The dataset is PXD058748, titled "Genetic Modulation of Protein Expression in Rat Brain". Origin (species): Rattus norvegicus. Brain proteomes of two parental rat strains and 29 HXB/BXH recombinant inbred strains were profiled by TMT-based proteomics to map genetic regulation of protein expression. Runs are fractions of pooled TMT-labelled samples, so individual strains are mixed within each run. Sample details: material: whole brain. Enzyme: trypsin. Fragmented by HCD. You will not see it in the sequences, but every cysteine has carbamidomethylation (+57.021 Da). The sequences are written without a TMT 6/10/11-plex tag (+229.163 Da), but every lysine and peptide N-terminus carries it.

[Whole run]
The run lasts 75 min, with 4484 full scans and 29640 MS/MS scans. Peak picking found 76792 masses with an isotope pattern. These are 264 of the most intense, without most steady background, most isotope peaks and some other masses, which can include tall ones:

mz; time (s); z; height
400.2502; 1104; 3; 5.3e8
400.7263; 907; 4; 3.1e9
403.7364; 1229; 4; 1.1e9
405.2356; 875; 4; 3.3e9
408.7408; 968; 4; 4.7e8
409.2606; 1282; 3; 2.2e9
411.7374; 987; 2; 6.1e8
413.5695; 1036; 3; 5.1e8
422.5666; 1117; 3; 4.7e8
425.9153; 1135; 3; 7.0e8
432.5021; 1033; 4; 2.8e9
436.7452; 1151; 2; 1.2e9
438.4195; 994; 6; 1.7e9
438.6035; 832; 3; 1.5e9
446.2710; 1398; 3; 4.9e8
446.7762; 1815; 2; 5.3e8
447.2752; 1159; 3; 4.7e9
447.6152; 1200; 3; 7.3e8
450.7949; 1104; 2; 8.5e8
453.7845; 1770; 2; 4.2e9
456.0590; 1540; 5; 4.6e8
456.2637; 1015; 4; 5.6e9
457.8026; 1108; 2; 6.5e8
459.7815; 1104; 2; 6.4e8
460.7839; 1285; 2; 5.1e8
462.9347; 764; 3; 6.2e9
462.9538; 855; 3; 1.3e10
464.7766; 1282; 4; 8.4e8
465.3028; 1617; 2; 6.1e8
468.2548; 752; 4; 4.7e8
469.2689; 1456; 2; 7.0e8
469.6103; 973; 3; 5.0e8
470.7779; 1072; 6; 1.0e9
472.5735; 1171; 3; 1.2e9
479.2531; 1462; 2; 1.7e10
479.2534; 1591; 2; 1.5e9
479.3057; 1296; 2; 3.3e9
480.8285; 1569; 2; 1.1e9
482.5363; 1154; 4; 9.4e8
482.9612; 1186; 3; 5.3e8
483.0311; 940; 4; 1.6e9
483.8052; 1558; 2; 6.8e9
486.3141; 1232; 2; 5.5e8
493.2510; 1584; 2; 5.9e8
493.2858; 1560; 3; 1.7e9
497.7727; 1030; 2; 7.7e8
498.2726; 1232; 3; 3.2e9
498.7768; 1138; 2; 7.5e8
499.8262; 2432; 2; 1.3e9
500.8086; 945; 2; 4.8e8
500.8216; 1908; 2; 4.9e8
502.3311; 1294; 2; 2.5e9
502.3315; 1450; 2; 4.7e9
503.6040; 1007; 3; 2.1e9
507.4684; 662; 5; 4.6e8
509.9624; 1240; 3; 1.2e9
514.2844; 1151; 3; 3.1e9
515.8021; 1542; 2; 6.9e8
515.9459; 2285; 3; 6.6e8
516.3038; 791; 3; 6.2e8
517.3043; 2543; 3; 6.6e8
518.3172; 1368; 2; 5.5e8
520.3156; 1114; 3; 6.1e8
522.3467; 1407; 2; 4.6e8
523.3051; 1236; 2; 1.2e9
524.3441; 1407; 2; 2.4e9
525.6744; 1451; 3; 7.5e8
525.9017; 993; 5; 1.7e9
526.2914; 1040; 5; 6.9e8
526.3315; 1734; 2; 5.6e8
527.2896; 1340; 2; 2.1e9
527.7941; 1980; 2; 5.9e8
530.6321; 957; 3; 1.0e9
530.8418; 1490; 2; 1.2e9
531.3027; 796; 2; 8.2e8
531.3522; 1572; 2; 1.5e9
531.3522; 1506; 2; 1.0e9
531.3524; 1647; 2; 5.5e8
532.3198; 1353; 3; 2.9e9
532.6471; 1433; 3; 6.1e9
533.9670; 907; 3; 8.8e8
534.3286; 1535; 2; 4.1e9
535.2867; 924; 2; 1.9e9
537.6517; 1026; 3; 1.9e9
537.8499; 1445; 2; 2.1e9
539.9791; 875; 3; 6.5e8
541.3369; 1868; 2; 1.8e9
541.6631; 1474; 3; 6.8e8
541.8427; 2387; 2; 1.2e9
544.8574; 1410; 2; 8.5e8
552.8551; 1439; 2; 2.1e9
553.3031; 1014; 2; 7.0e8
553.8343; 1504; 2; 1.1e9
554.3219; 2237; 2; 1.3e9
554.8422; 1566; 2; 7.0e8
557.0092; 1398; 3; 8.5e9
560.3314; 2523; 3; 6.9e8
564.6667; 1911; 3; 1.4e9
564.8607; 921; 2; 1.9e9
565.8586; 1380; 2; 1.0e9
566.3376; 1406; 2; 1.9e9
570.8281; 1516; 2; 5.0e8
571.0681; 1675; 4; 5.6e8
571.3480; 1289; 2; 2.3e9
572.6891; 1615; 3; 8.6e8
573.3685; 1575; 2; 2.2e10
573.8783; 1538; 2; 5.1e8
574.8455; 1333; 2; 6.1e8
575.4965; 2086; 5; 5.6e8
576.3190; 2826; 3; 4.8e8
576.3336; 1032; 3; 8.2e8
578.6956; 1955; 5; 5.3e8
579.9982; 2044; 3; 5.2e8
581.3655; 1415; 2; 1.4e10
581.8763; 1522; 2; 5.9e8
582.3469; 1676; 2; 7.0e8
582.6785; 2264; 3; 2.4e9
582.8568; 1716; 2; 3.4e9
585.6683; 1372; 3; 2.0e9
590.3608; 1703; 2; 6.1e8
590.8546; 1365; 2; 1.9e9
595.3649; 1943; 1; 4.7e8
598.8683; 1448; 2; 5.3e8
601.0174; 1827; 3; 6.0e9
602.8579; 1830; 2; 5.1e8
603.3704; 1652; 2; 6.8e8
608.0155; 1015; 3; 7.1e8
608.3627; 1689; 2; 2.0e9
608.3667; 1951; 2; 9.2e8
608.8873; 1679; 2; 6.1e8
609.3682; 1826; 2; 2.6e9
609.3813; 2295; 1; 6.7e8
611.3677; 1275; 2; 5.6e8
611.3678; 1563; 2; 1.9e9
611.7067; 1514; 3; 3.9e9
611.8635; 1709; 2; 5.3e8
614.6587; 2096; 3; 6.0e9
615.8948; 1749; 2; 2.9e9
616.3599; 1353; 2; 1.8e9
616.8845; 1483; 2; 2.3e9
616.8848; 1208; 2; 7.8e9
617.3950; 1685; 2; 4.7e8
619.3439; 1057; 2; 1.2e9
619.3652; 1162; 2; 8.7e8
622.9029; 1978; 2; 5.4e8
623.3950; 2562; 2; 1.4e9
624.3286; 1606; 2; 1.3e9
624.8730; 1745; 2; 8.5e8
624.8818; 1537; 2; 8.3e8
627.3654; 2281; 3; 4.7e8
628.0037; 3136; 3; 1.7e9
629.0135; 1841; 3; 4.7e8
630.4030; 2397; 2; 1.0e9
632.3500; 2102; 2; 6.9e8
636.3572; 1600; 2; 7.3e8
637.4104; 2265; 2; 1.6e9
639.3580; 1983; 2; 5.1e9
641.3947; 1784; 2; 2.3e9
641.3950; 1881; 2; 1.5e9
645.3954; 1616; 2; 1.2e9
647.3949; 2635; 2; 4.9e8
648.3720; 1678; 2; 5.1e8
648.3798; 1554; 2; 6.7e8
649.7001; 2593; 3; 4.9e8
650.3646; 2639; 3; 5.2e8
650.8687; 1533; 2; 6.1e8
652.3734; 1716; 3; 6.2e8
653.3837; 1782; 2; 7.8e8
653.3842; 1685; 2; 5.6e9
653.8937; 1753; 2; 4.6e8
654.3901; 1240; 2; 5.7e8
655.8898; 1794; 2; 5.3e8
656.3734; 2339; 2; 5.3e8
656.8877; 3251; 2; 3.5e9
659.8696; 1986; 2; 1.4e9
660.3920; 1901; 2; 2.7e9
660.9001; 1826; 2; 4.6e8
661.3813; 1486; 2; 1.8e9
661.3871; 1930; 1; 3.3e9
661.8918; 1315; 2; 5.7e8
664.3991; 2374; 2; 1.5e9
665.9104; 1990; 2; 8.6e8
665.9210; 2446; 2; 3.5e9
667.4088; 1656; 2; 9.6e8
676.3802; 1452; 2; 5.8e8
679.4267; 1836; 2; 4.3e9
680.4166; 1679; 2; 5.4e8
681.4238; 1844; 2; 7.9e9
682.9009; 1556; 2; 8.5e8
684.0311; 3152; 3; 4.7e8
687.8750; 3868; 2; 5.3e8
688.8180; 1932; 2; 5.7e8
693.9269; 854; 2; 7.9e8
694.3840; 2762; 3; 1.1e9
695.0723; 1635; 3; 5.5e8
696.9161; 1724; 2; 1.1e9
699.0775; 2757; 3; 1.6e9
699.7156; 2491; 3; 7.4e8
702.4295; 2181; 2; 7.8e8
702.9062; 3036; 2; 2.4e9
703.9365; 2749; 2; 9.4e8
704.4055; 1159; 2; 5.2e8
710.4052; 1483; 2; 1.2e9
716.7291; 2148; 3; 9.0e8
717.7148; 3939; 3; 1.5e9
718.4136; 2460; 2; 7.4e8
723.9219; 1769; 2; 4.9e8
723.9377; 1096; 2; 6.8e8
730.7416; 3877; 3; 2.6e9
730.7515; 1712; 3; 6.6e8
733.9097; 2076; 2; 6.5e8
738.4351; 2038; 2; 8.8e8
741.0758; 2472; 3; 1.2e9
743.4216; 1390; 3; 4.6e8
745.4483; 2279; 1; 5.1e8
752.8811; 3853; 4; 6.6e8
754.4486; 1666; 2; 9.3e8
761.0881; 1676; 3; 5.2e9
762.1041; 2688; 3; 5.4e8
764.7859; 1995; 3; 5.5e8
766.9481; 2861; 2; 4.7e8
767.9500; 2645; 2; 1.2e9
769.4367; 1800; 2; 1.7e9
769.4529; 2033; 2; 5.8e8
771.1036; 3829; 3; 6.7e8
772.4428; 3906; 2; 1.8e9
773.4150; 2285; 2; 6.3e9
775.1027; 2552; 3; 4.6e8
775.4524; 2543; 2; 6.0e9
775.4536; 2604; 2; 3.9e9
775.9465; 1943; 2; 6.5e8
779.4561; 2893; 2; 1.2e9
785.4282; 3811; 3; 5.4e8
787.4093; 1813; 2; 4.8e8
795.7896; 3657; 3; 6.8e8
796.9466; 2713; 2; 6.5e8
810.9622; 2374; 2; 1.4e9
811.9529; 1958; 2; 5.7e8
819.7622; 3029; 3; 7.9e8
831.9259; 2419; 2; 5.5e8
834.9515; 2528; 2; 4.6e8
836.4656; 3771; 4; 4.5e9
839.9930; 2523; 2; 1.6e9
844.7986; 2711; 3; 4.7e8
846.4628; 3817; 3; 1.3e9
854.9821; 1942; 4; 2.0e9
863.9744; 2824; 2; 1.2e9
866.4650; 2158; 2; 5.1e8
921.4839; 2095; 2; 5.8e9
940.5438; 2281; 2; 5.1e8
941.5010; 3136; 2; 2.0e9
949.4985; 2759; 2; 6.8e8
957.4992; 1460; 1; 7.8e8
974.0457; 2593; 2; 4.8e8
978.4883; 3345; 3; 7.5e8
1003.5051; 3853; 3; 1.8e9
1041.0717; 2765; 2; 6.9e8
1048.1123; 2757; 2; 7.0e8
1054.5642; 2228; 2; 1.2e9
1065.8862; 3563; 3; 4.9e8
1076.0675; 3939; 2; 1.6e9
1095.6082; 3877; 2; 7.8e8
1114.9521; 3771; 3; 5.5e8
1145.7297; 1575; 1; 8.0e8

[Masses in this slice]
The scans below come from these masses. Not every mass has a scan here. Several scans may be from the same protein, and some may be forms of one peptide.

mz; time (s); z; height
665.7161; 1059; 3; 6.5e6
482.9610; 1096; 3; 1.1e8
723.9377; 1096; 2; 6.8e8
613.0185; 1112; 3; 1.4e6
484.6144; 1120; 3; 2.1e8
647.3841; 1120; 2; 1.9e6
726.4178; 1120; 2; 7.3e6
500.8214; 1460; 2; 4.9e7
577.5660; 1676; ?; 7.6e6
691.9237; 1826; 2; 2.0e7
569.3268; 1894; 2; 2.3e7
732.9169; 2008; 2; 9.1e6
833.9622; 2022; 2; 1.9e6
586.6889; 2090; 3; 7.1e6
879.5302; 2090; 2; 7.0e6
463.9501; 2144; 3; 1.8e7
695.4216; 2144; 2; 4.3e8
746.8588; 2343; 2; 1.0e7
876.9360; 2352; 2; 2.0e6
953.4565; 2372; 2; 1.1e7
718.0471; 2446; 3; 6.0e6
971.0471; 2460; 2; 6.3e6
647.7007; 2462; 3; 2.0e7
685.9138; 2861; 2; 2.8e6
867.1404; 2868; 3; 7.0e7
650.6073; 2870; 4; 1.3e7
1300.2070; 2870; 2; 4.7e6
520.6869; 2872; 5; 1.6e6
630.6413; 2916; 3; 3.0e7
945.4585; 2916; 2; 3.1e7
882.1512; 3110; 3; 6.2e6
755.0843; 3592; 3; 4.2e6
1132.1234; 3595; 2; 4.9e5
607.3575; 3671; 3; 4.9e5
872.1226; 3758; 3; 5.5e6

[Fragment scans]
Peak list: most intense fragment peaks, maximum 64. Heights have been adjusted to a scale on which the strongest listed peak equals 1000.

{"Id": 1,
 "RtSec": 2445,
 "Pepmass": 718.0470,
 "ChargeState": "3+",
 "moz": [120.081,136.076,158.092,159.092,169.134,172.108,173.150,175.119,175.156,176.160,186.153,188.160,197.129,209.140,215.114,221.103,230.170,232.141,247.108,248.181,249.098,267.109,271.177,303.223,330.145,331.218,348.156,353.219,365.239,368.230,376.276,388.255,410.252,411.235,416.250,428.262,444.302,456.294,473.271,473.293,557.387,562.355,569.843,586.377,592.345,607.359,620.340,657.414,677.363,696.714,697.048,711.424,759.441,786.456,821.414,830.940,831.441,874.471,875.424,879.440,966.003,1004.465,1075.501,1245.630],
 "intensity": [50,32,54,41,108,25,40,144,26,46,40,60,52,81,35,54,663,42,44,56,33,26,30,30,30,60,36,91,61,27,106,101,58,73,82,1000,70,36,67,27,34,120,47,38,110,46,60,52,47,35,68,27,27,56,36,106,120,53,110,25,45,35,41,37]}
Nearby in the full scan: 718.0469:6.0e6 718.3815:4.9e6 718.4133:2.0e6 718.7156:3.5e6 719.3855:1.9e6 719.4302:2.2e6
Labelled peaks: 120.081 imm F, 158.092 y1-NH3, 159.092 imm W, 169.134 int(PV-CO), 175.119 y1, 197.129 int(PV), 215.114 y2-NH3, 230.170 whole tag, 232.141 y2, 388.255 a1, 410.252 y4-H2O, 411.235 y4-NH3, 416.250 b1, 428.262 y4, 473.271 b2, 473.293 int(KD), 586.377 int(LKD), 592.345 a3, 607.359 y9^2, 620.340 b3, 657.414 int(ALKD), 677.363 b4, 696.714 prec-CH4SO^3, 697.048 prec-CH4SO^3 13C, 875.424 b6-CH4SO, 1004.465 b7-CH4SO, 1075.501 b8-CH4SO
Match: WGFGM[Oxidation]DEALKDPVGR 99%
Likely co-fragmented peptide: TILSDDWK/2 at m/z 718.41, with 376.276 y1, 444.302 b2, 557.387 b3, 562.355 y2, 759.441 b5, 874.471 b6, 879.440 y5

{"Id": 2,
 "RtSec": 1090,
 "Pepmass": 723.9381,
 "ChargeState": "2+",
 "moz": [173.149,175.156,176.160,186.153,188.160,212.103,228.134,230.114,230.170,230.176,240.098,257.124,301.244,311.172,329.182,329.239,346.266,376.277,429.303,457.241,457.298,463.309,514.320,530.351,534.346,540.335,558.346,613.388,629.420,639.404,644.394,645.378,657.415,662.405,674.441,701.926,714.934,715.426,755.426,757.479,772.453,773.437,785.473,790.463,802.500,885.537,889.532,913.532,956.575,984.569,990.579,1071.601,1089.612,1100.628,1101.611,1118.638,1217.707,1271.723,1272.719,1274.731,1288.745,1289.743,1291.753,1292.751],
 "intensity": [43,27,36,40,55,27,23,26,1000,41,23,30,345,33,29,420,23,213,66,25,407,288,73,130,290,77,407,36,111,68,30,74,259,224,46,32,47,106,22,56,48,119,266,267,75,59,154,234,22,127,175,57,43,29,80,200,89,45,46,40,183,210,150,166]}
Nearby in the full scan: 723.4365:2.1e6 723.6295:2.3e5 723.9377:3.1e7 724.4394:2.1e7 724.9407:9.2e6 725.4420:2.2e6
Labelled peaks: 212.103 int(QT-H2O), 228.134 int(VQ), 230.114 int(QT), 230.170 whole tag, 257.124 int(QQ), 301.244 a1, 311.172 int(QTV-H2O), 329.182 int(QTV), 329.239 b1, 376.277 y1, 429.303 a2, 457.241 int(QTVQ), 457.298 b2, 463.309 y2, 530.351 a3, 534.346 y3, 540.335 b3-H2O, 558.346 b3, 629.420 a4, 639.404 b4-H2O, 644.394 y4-H2O, 645.378 y4-NH3, 657.415 b4, 662.405 y4, 714.934 prec-H2O^2, 715.426 prec-NH3^2, 757.479 a5, 772.453 y5-H2O, 773.437 y5-NH3, 785.473 b5, 790.463 y5, 885.537 a6, 889.532 y6, 913.532 b6, 956.575 a7, 984.569 b7, 990.579 y7, 1071.601 b8, 1100.628 y8-H2O, 1101.611 y8-NH3, 1118.638 y8
Match: VQTVQQASK 99%

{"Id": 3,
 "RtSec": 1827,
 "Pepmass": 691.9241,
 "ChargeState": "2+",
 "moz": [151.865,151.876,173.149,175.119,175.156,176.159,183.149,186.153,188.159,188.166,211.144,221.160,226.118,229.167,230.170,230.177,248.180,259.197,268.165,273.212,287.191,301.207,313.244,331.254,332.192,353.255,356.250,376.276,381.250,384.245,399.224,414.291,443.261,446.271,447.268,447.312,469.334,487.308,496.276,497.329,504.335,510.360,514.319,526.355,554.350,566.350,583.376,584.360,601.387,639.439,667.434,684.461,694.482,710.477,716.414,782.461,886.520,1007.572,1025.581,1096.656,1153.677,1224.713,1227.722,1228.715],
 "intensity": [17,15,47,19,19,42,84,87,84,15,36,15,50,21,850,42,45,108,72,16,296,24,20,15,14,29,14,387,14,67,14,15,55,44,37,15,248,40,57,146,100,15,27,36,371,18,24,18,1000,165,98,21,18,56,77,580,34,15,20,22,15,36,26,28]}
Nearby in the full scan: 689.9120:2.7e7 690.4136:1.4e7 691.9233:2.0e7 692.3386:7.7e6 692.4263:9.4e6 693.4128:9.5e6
Labelled peaks: 183.149 int(PL-CO), 211.144 int(PL), 226.118 int(PQ), 230.170 whole tag, 259.197 a1, 268.165 int(PLG), 287.191 b1, 356.250 a2, 376.276 y1, 381.250 int(PLGI), 384.245 b2, 399.224 int(LGID), 469.334 a3, 487.308 y2-NH3, 496.276 int(PLGID), 497.329 b3, 504.335 y2, 526.355 a4, 554.350 b4, 583.376 y3-H2O, 584.360 y3-NH3, 601.387 y3, 639.439 a5, 667.434 b5, 716.414 y4, 782.461 b6, 886.520 y6, 1007.572 b8, 1096.656 y8
Match: GPLGIDPQK 99%

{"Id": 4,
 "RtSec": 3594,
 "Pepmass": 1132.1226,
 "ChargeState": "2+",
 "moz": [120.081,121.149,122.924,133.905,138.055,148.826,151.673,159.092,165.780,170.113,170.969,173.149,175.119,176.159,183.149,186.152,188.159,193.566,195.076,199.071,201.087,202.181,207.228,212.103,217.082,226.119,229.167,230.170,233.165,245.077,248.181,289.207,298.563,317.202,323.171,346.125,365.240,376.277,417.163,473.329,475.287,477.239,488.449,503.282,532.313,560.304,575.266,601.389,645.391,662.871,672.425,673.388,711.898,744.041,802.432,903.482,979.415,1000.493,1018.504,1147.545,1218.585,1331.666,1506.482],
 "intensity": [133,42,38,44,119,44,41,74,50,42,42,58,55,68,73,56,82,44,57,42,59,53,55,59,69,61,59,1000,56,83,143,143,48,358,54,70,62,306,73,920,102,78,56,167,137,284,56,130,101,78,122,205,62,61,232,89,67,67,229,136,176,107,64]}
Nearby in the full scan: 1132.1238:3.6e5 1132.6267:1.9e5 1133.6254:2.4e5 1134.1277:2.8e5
Labelled peaks: 120.081 imm F, 159.092 imm W, 199.071 int(TD-H2O), 201.087 int(EA), 217.082 int(TD), 226.119 int(GAP), 230.170 whole tag, 245.077 int(DE), 289.207 a1, 317.202 b1, 346.125 int(ETD), 376.277 y1, 417.163 int(TDEA), 473.329 y2, 475.287 a2, 503.282 b2, 532.313 a3, 560.304 b3, 601.389 y4, 645.391 a4, 672.425 y5, 673.388 b4, 802.432 b5, 903.482 b6, 1000.493 b7-H2O, 1018.504 b7, 1147.545 b8, 1218.585 b9, 1331.666 b10
Match: SWGLETDEALFLAGAPK 99%

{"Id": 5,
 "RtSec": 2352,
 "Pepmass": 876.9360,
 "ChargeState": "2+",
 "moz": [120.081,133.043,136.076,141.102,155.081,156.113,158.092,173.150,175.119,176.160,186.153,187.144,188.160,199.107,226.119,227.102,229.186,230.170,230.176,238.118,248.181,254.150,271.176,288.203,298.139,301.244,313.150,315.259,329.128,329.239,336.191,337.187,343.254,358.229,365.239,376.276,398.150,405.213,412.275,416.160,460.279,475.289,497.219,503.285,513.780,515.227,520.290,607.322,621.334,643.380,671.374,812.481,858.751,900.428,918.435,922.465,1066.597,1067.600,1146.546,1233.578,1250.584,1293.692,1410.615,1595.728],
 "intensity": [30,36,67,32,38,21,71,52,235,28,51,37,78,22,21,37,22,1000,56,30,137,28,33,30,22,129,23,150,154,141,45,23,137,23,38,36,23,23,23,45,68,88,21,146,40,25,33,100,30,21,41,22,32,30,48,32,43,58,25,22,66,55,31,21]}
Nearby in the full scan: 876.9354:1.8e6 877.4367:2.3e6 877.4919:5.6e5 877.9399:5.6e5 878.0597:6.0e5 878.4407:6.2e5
Labelled peaks: 133.043 imm C(cam), 158.092 y1-NH3, 175.119 y1, 230.170 whole tag, 271.176 y2-NH3, 288.203 y2, 315.259 a1, 329.128 int(CPA), 343.254 b1, 416.160 int(PACS), 475.289 a2, 503.285 b2, 515.227 int(PACSV), 520.290 y4, 607.322 y5, 643.380 a4, 671.374 b4, 900.428 b6-H2O, 918.435 b6, 922.465 y8, 1146.546 b8, 1233.578 b9, 1250.584 y11, 1410.615 y12
Match: LCPACSVESMTLR 99%

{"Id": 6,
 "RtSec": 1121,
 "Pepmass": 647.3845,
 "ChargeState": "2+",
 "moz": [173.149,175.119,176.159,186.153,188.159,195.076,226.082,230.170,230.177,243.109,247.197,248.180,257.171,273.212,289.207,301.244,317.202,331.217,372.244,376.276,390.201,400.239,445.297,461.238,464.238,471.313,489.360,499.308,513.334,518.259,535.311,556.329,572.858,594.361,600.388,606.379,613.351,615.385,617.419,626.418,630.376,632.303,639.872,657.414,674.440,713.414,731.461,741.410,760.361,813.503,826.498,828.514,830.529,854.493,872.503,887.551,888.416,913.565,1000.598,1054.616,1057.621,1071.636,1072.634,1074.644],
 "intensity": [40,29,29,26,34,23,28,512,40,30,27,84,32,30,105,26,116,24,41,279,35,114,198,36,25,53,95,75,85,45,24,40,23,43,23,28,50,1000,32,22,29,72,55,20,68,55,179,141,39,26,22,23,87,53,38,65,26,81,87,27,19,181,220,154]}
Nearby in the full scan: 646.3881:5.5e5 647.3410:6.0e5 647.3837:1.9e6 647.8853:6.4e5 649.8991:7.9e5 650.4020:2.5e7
Labelled peaks: 230.170 whole tag, 243.109 int(GGQ), 289.207 a1, 317.202 b1, 376.276 y1, 400.239 b2-CH4SO, 464.238 b2, 489.360 y2, 499.308 b3-CH4SO, 535.311 a3, 556.329 b4-CH4SO, 600.388 y3-NH3, 613.351 b5-CH4SO, 615.385 prec-CH4SO^2, 617.419 y3, 657.414 y4-NH3, 674.440 y4, 731.461 y5, 741.410 b6-CH4SO, 813.503 y6-NH3, 830.529 y6, 854.493 b7-CH4SO, 913.565 y7-CH4SO
Match: SM[Oxidation]VGGQLK 99%

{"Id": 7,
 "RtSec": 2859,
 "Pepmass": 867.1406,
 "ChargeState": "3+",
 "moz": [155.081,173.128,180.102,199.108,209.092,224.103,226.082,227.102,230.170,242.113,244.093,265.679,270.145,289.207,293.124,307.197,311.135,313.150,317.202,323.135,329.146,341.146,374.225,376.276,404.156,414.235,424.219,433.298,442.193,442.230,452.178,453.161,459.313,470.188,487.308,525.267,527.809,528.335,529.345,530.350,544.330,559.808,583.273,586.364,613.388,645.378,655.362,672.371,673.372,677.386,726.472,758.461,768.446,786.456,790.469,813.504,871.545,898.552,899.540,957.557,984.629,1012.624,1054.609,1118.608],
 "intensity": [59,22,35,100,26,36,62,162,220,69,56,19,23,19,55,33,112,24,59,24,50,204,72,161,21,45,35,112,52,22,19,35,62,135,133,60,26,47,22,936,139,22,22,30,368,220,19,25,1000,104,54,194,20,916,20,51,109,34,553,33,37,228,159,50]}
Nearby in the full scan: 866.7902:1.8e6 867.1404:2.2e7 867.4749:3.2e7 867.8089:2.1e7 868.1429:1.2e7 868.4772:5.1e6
Labelled peaks: 155.081 int(PG), 199.108 int(PE-CO), 209.092 int(PE-H2O), 224.103 int(PGS-H2O), 226.082 int(EN-H2O), 227.102 int(PE), 230.170 whole tag, 242.113 int(PGS), 244.093 int(EN), 265.679 y3^2, 289.207 a1, 317.202 b1, 323.135 int(PEN-H2O), 329.146 int(PGSS), 341.146 int(PEN), 374.225 b2, 376.276 y1, 433.298 y2, 442.230 int(PGSSI), 459.313 a3, 470.188 int(PENE), 487.308 b3, 527.809 y9-CH4SO^2, 530.350 y3, 544.330 b4, 559.808 y9^2, 613.388 y4-CH4SO, 645.378 a5, 655.362 b5-H2O, 673.372 b5, 677.386 y4, 726.472 y5-CH4SO, 758.461 a6, 768.446 b6-H2O, 786.456 b6, 790.469 y5, 813.504 y6-CH4SO, 871.545 a7, 899.540 b7, 957.557 y8-CH4SO, 984.629 a8, 1012.624 b8, 1054.609 y9-CH4SO, 1118.608 y9
Match: SGLGELILPENEPGSSIM[Oxidation]PGK 99%

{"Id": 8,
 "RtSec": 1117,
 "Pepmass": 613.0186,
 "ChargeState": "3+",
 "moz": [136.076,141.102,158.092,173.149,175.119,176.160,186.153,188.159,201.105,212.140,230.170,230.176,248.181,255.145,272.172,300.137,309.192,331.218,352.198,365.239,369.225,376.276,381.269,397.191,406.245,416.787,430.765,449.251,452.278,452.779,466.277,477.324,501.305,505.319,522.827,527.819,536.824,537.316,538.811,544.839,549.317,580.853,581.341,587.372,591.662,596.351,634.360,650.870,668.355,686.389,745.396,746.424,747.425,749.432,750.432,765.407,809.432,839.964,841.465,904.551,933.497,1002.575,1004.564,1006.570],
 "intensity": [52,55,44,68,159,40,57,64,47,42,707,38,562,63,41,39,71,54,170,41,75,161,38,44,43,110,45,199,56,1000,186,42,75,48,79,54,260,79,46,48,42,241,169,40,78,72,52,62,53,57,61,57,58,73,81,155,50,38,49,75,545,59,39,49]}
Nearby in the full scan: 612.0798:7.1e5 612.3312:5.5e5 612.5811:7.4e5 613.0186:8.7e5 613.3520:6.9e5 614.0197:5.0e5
Labelled peaks: 158.092 y1-NH3, 175.119 y1, 230.170 whole tag, 255.145 y2-NH3, 272.172 y2, 300.137 int(APM), 331.218 b1, 352.198 y3-NH3, 369.225 y3, 397.191 int(PAPM), 449.251 y4-NH3, 452.779 b4^2, 466.277 y4, 501.305 b5^2, 527.819 b6-H2O^2, 536.824 b6^2, 537.316 y5, 650.870 b8^2, 668.355 y6, 686.389 b9^2, 765.407 y7, 904.551 b4, 933.497 y9
Match: TKTDPAPMAPPPR 99%

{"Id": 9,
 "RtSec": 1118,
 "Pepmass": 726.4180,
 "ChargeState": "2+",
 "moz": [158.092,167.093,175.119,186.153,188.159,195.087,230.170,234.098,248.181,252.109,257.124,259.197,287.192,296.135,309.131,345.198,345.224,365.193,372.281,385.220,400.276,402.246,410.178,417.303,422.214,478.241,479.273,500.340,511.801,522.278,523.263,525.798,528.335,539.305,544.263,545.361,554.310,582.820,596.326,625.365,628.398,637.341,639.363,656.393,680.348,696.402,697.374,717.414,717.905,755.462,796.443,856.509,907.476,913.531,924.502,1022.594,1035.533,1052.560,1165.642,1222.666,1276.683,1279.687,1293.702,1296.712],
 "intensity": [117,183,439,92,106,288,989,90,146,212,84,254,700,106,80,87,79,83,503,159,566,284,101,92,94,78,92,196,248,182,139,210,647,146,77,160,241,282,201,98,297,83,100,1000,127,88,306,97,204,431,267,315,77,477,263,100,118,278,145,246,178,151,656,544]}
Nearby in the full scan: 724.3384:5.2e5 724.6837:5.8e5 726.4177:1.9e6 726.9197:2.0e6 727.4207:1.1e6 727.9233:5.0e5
Labelled peaks: 158.092 y1-NH3, 167.093 int(GH-CO), 175.119 y1, 195.087 int(GH), 230.170 whole tag, 252.109 int(GHG), 257.124 int(QQ), 259.197 a1, 287.192 b1, 296.135 int(TGH), 309.131 int(GHGG), 345.224 y3, 365.193 int(HGGL), 372.281 a2, 385.220 y4-NH3, 400.276 b2, 402.246 y4, 500.340 a3, 522.278 y5-NH3, 525.798 b8^2, 528.335 b3, 539.305 y5, 554.310 b9^2, 582.820 b10^2, 596.326 y6, 628.398 a4, 639.363 b11^2, 656.393 b4, 680.348 y7-NH3, 697.374 y7, 717.414 prec-H2O^2, 717.905 prec-NH3^2, 755.462 b5, 796.443 y8, 856.509 b6, 907.476 y9-NH3, 913.531 b7, 924.502 y9, 1035.533 y10-NH3, 1052.560 y10, 1165.642 y11
Match: GLQQVTGHGGLR 99%

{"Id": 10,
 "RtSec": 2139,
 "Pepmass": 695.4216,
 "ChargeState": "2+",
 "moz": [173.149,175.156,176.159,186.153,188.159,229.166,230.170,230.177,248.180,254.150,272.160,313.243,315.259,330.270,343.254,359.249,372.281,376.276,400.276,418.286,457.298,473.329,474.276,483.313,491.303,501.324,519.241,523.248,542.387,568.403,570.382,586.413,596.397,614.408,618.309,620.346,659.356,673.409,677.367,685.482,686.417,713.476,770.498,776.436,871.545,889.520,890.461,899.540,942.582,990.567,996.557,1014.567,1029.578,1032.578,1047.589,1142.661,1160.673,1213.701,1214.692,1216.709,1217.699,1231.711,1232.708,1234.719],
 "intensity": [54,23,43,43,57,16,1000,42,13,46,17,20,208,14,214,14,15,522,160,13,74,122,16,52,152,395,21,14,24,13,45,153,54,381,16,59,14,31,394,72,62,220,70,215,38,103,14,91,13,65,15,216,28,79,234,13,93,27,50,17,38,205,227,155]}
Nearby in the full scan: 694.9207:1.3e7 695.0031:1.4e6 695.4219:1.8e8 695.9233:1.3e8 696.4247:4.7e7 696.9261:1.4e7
Labelled peaks: 230.170 whole tag, 254.150 int(GTL-H2O), 272.160 int(GTL), 315.259 a1, 343.254 b1, 359.249 y1-NH3, 372.281 a2, 376.276 y1, 400.276 b2, 473.329 a3, 474.276 y2-NH3, 483.313 b3-H2O, 491.303 y2, 501.324 b3, 586.413 a4, 596.397 b4-H2O, 614.408 b4, 620.346 y3, 659.356 y4-H2O, 677.367 y4, 685.482 a5, 686.417 prec-H2O^2, 713.476 b5, 770.498 b6, 776.436 y5, 871.545 a7, 889.520 y6, 899.540 b7, 990.567 y7, 996.557 b8-H2O, 1014.567 b8, 1029.578 y8-H2O, 1047.589 y8
Match: LGTLVGEDK 99%

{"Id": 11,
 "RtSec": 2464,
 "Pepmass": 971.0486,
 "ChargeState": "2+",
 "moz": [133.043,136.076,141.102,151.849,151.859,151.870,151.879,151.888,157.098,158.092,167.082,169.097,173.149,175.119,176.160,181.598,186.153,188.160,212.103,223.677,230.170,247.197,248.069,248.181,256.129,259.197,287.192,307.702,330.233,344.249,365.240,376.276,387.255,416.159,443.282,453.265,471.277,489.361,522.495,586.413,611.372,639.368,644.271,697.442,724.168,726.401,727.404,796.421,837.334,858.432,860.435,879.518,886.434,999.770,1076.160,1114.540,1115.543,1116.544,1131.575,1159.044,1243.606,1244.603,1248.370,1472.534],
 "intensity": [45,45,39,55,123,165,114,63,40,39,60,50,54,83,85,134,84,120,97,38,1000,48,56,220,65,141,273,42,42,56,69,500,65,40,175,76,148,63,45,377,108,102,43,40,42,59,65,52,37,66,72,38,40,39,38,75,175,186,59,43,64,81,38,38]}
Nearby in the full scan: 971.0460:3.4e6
Labelled peaks: 133.043 imm C(cam), 230.170 whole tag, 256.129 int(SPA), 259.197 a1, 287.192 b1, 376.276 y1, 416.159 int(PASC), 443.282 a3, 453.265 b3-H2O, 471.277 b3, 489.361 y2, 586.413 y3, 611.372 a5, 639.368 b5, 644.271 int(PASCID), 726.401 b6, 727.404 y11-NH3^2, 858.432 a7, 886.434 b7, 1114.540 b9
Match: GPSPASCIDQLPIK 99%

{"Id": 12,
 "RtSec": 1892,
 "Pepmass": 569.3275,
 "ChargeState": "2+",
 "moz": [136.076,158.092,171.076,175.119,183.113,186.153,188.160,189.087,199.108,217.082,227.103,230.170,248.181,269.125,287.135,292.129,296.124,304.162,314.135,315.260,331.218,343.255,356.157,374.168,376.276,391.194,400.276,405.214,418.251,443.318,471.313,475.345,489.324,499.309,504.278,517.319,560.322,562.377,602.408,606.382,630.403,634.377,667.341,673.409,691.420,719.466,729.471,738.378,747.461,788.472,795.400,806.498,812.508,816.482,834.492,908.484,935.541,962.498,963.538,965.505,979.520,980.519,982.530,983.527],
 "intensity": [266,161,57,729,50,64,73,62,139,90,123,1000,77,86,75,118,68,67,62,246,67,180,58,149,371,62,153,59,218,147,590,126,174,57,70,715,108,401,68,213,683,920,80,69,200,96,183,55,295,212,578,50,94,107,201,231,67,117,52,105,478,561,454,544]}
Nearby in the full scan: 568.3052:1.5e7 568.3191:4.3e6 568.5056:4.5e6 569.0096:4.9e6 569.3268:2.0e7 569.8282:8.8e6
Labelled peaks: 136.076 imm Y, 158.092 y1-NH3, 175.119 y1, 230.170 whole tag, 287.135 y2-NH3, 292.129 int(GAY), 304.162 y2, 315.260 a1, 343.255 b1, 374.168 y3-NH3, 391.194 y3, 400.276 b2, 405.214 int(GAYL), 443.318 a3, 471.313 b3, 504.278 y4, 560.322 prec-H2O^2, 606.382 a4, 634.377 b4, 667.341 y5, 719.466 a5, 738.378 y6, 747.461 b5, 795.400 y7, 806.498 a6, 816.482 b6-H2O, 834.492 b6, 935.541 a7, 963.538 b7
Match: IGAYLSER 99%

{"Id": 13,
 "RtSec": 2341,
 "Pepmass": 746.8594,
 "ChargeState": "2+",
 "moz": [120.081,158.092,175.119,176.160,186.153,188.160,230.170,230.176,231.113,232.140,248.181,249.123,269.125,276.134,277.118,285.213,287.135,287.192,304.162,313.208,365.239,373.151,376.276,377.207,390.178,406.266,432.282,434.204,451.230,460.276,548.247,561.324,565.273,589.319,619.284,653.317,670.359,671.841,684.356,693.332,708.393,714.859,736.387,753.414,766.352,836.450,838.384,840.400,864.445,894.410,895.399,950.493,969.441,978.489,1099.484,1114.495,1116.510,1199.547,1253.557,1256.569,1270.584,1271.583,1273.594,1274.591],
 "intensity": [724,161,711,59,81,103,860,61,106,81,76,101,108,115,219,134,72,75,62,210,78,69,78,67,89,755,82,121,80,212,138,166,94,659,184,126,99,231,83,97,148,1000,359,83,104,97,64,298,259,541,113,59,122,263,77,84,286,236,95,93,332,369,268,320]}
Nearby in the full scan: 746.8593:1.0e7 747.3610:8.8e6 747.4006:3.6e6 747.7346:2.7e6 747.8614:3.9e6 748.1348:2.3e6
Labelled peaks: 120.081 imm F, 158.092 y1-NH3, 175.119 y1, 230.170 whole tag, 287.135 y2-NH3, 304.162 y2, 377.207 b1, 390.178 int(FQN), 434.204 y3-NH3, 451.230 y3, 460.276 b2-CH4SO, 548.247 y4-NH3, 565.273 y4, 589.319 b3-CH4SO, 653.317 b3, 693.332 y5, 714.859 prec-CH4SO^2, 736.387 b4-CH4SO, 840.400 y6, 864.445 b5-CH4SO, 969.441 y7, 978.489 b6-CH4SO, 1099.484 y8-NH3, 1116.510 y8
Match: M[Oxidation]FEFQNFER 99%

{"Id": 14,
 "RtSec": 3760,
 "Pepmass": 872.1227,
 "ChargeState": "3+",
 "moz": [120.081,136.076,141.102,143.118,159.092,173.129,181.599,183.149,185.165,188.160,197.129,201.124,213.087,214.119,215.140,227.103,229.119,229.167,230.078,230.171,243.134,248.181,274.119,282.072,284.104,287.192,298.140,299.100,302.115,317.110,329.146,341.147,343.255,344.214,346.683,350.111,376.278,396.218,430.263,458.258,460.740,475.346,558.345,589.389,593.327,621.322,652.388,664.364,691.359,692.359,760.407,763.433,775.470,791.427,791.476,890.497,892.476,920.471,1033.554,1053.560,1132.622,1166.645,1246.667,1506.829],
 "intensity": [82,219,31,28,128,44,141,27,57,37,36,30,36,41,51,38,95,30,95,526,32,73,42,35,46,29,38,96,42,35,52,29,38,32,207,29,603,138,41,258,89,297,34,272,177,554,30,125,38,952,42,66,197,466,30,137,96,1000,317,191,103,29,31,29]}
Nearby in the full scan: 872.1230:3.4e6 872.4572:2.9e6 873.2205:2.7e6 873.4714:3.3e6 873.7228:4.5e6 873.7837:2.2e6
Labelled peaks: 136.076 imm Y, 159.092 imm W, 173.129 int(SL-CO), 201.124 int(SL), 214.119 int(VN), 215.140 int(EL-CO), 229.119 int(VE), 230.078 int(ND), 230.171 whole tag, 243.134 int(EL), 274.119 int(DW-CO), 287.192 b1, 299.100 int(NDS-H2O), 302.115 int(DW), 317.110 int(NDS), 329.146 int(VND), 344.214 b2, 376.278 y1, 430.263 a3, 458.258 b3, 475.346 y2, 589.389 y3, 593.327 a4, 621.322 b4, 664.364 a5, 692.359 b5, 763.433 a6, 775.470 y4, 791.427 b6, 890.497 y5, 892.476 a7, 920.471 b7, 1033.554 b8, 1053.560 y6, 1132.622 b9, 1166.645 y7, 1246.667 b10
Match: GGNYAVELVNDSLYDWNVK 99%

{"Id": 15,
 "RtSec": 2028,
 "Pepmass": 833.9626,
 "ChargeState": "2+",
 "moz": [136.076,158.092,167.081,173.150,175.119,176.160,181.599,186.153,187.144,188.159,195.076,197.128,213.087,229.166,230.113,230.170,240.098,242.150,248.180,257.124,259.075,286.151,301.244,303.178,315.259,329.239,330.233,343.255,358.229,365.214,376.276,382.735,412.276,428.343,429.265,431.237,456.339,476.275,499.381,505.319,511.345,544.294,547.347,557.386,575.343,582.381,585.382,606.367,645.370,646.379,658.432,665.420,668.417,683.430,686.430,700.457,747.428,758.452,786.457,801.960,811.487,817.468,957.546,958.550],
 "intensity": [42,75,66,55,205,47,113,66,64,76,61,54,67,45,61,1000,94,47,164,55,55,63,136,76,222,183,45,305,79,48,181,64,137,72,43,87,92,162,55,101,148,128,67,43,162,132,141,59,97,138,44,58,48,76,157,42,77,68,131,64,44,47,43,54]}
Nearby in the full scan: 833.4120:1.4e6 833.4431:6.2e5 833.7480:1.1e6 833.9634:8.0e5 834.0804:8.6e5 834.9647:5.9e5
Labelled peaks: 230.170 whole tag, 315.259 a1, 343.255 b1, 376.276 y1, 428.343 a2, 456.339 b2, 505.319 y2, 557.386 a3, 585.382 b3, 606.367 y3, 658.432 a4, 668.417 b4-H2O, 686.430 b4, 786.457 y5-CH4SO, 801.960 prec-CH4SO^2, 817.468 b5
Match: IIETMPM[Oxidation]TEK 90%; alternatively IIETM[Oxidation]PMTEK 5%

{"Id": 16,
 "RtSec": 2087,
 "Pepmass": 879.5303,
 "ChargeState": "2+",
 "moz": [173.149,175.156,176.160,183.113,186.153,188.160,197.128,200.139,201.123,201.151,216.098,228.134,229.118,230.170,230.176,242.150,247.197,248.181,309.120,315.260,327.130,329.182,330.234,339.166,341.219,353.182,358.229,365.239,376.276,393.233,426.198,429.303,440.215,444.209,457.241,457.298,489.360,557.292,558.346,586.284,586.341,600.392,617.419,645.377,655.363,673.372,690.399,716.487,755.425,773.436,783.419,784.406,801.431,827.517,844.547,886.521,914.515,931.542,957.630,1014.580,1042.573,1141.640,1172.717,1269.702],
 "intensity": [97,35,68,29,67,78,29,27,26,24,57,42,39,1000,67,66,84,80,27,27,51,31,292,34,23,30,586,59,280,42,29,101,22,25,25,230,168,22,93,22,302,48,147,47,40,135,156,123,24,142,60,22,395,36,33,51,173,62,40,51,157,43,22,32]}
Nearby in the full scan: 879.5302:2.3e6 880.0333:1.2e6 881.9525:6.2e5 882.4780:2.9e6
Labelled peaks: 200.139 int(QV-CO), 201.123 int(VE-CO), 216.098 int(SQ), 228.134 int(QV), 229.118 int(VE), 230.170 whole tag, 242.150 int(QL), 329.182 int(SQL), 330.234 a1, 341.219 int(LQV), 358.229 b1, 376.276 y1, 429.303 a2, 444.209 int(VESQ), 457.241 int(SQLQ), 457.298 b2, 489.360 y2, 558.346 a3, 586.341 b3, 600.392 y3-NH3, 617.419 y3, 645.377 a4, 655.363 b4-H2O, 673.372 b4, 716.487 y4, 773.436 a5, 783.419 b5-H2O, 784.406 b5-NH3, 801.431 b5, 827.517 y5-NH3, 844.547 y5, 886.521 a6, 914.515 b6, 957.630 y6, 1014.580 a7, 1042.573 b7, 1141.640 b8, 1172.717 y8, 1269.702 b9
Match: QVESQLQVQLK 99%

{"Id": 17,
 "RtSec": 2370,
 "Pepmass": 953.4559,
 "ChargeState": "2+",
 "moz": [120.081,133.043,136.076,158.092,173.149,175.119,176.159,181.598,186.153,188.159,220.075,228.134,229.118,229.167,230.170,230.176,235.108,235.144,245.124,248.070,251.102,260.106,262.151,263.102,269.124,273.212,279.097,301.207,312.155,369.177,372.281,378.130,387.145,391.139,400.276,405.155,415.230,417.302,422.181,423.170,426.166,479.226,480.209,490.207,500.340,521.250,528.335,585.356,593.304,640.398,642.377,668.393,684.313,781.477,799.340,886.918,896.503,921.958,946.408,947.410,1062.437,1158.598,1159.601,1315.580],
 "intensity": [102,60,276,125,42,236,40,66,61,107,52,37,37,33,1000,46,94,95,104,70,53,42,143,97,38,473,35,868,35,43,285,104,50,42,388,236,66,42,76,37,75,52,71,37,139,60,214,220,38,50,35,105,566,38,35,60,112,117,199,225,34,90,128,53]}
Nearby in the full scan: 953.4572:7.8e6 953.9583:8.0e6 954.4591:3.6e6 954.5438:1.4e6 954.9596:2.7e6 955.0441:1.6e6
Labelled peaks: 120.081 imm F, 133.043 imm C(cam), 136.076 imm Y, 158.092 y1-NH3, 175.119 y1, 220.075 int(CS-CO), 228.134 int(VQ), 229.118 int(LD), 230.170 whole tag, 235.108 int(DF-CO), 245.124 y2-NH3, 248.070 int(CS), 251.102 int(DY-CO), 260.106 int(VC), 262.151 y2, 263.102 int(DF), 273.212 a1, 279.097 int(DY), 301.207 b1, 372.281 a2, 378.130 int(DFD), 400.276 b2, 405.155 y3-NH3, 422.181 y3, 423.170 int(YVC), 426.166 int(FDY), 500.340 a3, 521.250 y4, 528.335 b3, 585.356 b4, 668.393 b5-CH4SO, 684.313 y5, 781.477 b6-CH4SO, 799.340 y6, 896.503 b7-CH4SO, 946.408 y7, 947.410 y7 13C, 1158.598 b9-CH4SO, 1159.601 b9-CH4SO 13C
Match: AVQGM[Oxidation]LDFDYVCSR 99%

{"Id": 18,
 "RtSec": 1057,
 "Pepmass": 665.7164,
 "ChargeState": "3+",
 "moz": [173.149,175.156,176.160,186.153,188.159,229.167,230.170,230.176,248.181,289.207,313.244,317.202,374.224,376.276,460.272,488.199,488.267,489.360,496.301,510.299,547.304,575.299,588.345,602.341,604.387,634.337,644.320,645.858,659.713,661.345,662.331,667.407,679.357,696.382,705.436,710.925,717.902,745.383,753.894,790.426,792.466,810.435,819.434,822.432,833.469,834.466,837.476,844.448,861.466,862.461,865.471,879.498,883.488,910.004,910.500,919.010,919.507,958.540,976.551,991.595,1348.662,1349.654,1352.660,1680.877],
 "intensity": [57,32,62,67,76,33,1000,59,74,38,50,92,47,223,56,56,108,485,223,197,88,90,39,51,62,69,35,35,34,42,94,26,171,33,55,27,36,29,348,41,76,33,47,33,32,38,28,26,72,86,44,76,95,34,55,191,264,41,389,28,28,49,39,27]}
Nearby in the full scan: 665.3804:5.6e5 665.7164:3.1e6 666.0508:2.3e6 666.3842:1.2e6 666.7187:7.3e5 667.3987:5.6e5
Labelled peaks: 230.170 whole tag, 289.207 a1, 317.202 b1, 374.224 b2, 376.276 y1, 460.272 a3, 488.199 int(PSSTD), 488.267 b3, 489.360 y2, 510.299 b6^2, 547.304 a4, 575.299 b4, 602.341 b8^2, 604.387 y3, 634.337 a5, 644.320 b5-H2O, 645.858 b9^2, 659.713 prec-H2O^3, 662.331 b5, 667.407 y8^2, 696.382 b10^2, 705.436 y4, 710.925 y9^2, 745.383 b11-NH3^2, 753.894 b11^2, 792.466 y5, 810.435 b12^2, 879.498 y6, 958.540 y7-H2O, 976.551 y7
Match: SGNSSKPSSTDLK 99%

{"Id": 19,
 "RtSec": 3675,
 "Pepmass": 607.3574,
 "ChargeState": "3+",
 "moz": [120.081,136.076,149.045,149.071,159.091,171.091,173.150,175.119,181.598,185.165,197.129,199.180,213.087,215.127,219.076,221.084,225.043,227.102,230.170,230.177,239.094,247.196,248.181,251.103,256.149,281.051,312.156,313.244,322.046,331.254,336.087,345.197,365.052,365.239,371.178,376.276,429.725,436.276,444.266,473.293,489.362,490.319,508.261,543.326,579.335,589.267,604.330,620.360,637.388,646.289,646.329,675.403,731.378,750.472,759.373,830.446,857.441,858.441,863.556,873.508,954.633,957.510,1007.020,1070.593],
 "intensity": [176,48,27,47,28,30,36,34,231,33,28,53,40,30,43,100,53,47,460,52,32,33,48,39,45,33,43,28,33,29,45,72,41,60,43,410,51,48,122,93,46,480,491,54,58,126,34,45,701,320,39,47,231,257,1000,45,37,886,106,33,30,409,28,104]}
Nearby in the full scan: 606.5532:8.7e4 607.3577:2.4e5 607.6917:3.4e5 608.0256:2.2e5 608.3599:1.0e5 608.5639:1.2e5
Labelled peaks: 120.081 imm F, 230.170 whole tag, 345.197 b1, 376.276 y1, 473.293 y2-NH3, 490.319 y2, 589.267 b3, 620.360 y3-NH3, 637.388 y3, 646.289 b4, 731.378 a5, 750.472 y4, 759.373 b5, 830.446 a6, 858.441 b6, 863.556 y5, 957.510 b7, 1070.593 b8
Match: DEDGLVVLIFNK 99%

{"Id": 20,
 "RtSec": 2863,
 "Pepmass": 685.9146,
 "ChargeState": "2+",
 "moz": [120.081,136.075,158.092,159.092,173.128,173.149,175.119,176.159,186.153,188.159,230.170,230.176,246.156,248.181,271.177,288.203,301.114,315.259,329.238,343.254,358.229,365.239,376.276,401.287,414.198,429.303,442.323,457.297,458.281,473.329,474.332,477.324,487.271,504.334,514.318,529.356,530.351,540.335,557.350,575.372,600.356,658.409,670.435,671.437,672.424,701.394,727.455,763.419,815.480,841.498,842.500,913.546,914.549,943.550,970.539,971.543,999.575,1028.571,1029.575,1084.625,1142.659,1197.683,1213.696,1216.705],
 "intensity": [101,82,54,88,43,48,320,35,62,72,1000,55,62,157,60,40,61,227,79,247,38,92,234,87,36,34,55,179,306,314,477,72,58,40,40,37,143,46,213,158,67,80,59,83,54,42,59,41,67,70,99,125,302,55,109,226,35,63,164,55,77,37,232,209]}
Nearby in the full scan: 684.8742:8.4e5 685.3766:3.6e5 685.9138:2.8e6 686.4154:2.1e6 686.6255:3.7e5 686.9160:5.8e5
Labelled peaks: 158.092 y1-NH3, 175.119 y1, 230.170 whole tag, 271.177 y2-NH3, 288.203 y2, 301.114 int(GNE), 315.259 a1, 343.254 b1, 401.287 y3, 414.198 int(IGNE), 458.281 b2, 529.356 a3, 557.350 b3, 670.435 b4, 701.394 y6, 727.455 b5, 841.498 b6, 913.546 y8, 970.539 b7, 1028.571 y9
Match: IDVIGNEILR 99%

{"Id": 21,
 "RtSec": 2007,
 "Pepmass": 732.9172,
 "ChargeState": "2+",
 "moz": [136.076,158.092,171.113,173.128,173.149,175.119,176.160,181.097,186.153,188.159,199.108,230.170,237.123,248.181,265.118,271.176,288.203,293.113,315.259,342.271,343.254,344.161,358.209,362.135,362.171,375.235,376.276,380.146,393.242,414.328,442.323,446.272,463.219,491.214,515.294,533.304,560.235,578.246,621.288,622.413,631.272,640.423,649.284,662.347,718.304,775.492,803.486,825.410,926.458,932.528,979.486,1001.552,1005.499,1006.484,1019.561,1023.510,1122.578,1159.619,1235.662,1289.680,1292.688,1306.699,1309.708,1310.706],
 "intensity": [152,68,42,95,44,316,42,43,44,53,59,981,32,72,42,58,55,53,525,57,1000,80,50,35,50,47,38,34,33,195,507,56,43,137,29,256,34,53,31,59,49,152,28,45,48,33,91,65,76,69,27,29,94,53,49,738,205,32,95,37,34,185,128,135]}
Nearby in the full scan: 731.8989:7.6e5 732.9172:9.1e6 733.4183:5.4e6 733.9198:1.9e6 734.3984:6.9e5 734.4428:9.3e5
Labelled peaks: 136.076 imm Y, 158.092 y1-NH3, 171.113 int(PT-CO), 175.119 y1, 181.097 int(PT-H2O), 199.108 int(PT), 230.170 whole tag, 237.123 int(TY-CO), 265.118 int(TY), 271.176 y2-NH3, 288.203 y2, 293.113 int(YE), 315.259 a1, 343.254 b1, 344.161 int(PTY-H2O), 358.209 y3-NH3, 362.135 int(YES-H2O), 362.171 int(PTY), 375.235 y3, 380.146 int(YES), 414.328 a2, 442.323 b2, 446.272 y4, 491.214 int(PTYE), 515.294 y5-H2O, 533.304 y5, 578.246 int(PTYES), 622.413 b4-H2O, 640.423 b4, 649.284 int(PTYESA), 662.347 y6, 775.492 a5, 803.486 b5, 825.410 y7, 926.458 y8, 932.528 b6, 1001.552 b7-H2O, 1005.499 y9-H2O, 1006.484 y9-NH3, 1019.561 b7, 1023.510 y9, 1122.578 y10, 1159.619 b9-H2O
Match: LVPTYESASIR 99%

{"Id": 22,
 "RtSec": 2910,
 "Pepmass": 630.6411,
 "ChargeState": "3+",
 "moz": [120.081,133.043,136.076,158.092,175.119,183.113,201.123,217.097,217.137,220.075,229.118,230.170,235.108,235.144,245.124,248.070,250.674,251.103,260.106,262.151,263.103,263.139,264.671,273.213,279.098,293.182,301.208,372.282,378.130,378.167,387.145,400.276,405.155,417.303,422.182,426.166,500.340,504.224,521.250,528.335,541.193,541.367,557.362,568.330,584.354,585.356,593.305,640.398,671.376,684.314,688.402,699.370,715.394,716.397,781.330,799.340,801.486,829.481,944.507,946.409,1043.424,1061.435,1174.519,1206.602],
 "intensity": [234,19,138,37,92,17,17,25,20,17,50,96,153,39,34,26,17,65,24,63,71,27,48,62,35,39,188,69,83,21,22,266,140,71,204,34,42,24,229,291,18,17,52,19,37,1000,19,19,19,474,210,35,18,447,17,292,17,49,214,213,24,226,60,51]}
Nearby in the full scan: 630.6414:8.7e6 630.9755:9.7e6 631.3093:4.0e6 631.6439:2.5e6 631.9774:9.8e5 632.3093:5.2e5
Against scan 17, this peptide measures about 16.00 Da lighter. Recurring here: that scan's b4, y1, y2, y3, y4, y5, y6 and y7.
Labelled peaks: 120.081 imm F, 133.043 imm C(cam), 136.076 imm Y, 158.092 y1-NH3, 175.119 y1, 201.123 int(LD-CO), 220.075 int(CS-CO), 229.118 int(LD), 230.170 whole tag, 235.108 int(DF-CO), 235.144 int(YV-CO), 245.124 y2-NH3, 248.070 int(CS), 251.103 int(DY-CO), 260.106 int(VC), 262.151 y2, 263.103 int(DF), 263.139 int(YV), 273.213 a1, 279.098 int(DY), 301.208 b1, 372.282 a2, 378.130 int(DFD), 378.167 int(DYV), 400.276 b2, 405.155 y3-NH3, 422.182 y3, 426.166 int(FDY), 500.340 a3, 504.224 y4-NH3, 521.250 y4, 528.335 b3, 541.193 int(DFDY), 557.362 a4, 568.330 b4-NH3, 585.356 b4, 684.314 y5, 688.402 a5, 699.370 b5-NH3, 716.397 b5, 781.330 y6-H2O, 799.340 y6, 801.486 a6, 829.481 b6, 944.507 b7, 946.409 y7, 1043.424 y8-H2O, 1061.435 y8, 1174.519 y9, 1206.602 b9
Match: AVQGMLDFDYVCSR 99%

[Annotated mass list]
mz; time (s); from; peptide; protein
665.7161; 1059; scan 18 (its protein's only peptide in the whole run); SGNSSKPSSTDLK; Rab13 (rests on one peptide)
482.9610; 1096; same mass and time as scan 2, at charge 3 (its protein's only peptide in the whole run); VQTVQQASK; Lxn (rests on one peptide)
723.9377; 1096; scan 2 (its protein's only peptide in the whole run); VQTVQQASK; Lxn (rests on one peptide)
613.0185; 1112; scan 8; TKTDPAPMAPPPR; Clip3
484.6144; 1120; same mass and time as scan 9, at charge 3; GLQQVTGHGGLR; Ndufa12
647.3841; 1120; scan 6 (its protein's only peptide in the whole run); SM[Oxidation]VGGQLK; Cplx3 (rests on one peptide)
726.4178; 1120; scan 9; GLQQVTGHGGLR; Ndufa12
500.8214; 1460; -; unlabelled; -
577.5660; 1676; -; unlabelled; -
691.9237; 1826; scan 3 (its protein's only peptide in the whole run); GPLGIDPQK; Cdc42bpa (rests on one peptide)
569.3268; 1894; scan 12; IGAYLSER; Efr3b
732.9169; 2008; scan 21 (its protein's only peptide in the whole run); LVPTYESASIR; Chat (rests on one peptide)
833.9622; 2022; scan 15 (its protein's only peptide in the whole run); IIETMPM[Oxidation]TEK (site uncertain); Acbd5 (rests on one peptide)
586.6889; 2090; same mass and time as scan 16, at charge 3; QVESQLQVQLK; Rnf214
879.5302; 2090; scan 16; QVESQLQVQLK; Rnf214
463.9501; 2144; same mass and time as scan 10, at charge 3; LGTLVGEDK; Ndufa12
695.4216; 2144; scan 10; LGTLVGEDK; Ndufa12
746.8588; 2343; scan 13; M[Oxidation]FEFQNFER; Mfn2
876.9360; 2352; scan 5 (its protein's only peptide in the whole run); LCPACSVESMTLR; Plcxd2 (rests on one peptide)
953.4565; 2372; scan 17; AVQGM[Oxidation]LDFDYVCSR; Acly
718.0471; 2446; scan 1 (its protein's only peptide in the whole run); WGFGM[Oxidation]DEALKDPVGR; Rgs7 (rests on one peptide)
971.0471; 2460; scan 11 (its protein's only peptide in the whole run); GPSPASCIDQLPIK; Syt11 (rests on one peptide)
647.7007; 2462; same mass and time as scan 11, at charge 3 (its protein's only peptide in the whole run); GPSPASCIDQLPIK; Syt11 (rests on one peptide)
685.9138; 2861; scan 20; IDVIGNEILR; Clip3
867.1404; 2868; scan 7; SGLGELILPENEPGSSIM[Oxidation]PGK; Fh
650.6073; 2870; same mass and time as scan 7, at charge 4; SGLGELILPENEPGSSIM[Oxidation]PGK; Fh
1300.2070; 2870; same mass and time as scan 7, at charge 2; SGLGELILPENEPGSSIM[Oxidation]PGK; Fh
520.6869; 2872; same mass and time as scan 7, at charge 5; SGLGELILPENEPGSSIM[Oxidation]PGK; Fh
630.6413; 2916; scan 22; AVQGMLDFDYVCSR; Acly
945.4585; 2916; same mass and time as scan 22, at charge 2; AVQGMLDFDYVCSR; Acly
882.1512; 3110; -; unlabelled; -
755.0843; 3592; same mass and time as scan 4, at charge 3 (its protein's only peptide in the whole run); SWGLETDEALFLAGAPK; Nt5c1a (rests on one peptide)
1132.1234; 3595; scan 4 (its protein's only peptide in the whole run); SWGLETDEALFLAGAPK; Nt5c1a (rests on one peptide)
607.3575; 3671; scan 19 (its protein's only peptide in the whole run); DEDGLVVLIFNK; Nup54 (rests on one peptide)
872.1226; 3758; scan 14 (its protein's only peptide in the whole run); GGNYAVELVNDSLYDWNVK; Ube2q1 (rests on one peptide)

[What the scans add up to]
- Scans 8 and 20: 2 peptides of Similar to CLIP-170-related protein (Predicted) (Clip3, A6J9W1). These scans cover residues 2-14 and 96-105 of its 547 residues.
- Scans 9 and 10: 2 peptides of NADH dehydrogenase [ubiquinone] 1 alpha subcomplex subunit 12 (Ndufa12, F1LXA0). These scans cover residues 14-25 and 39-47 of its 149 residues.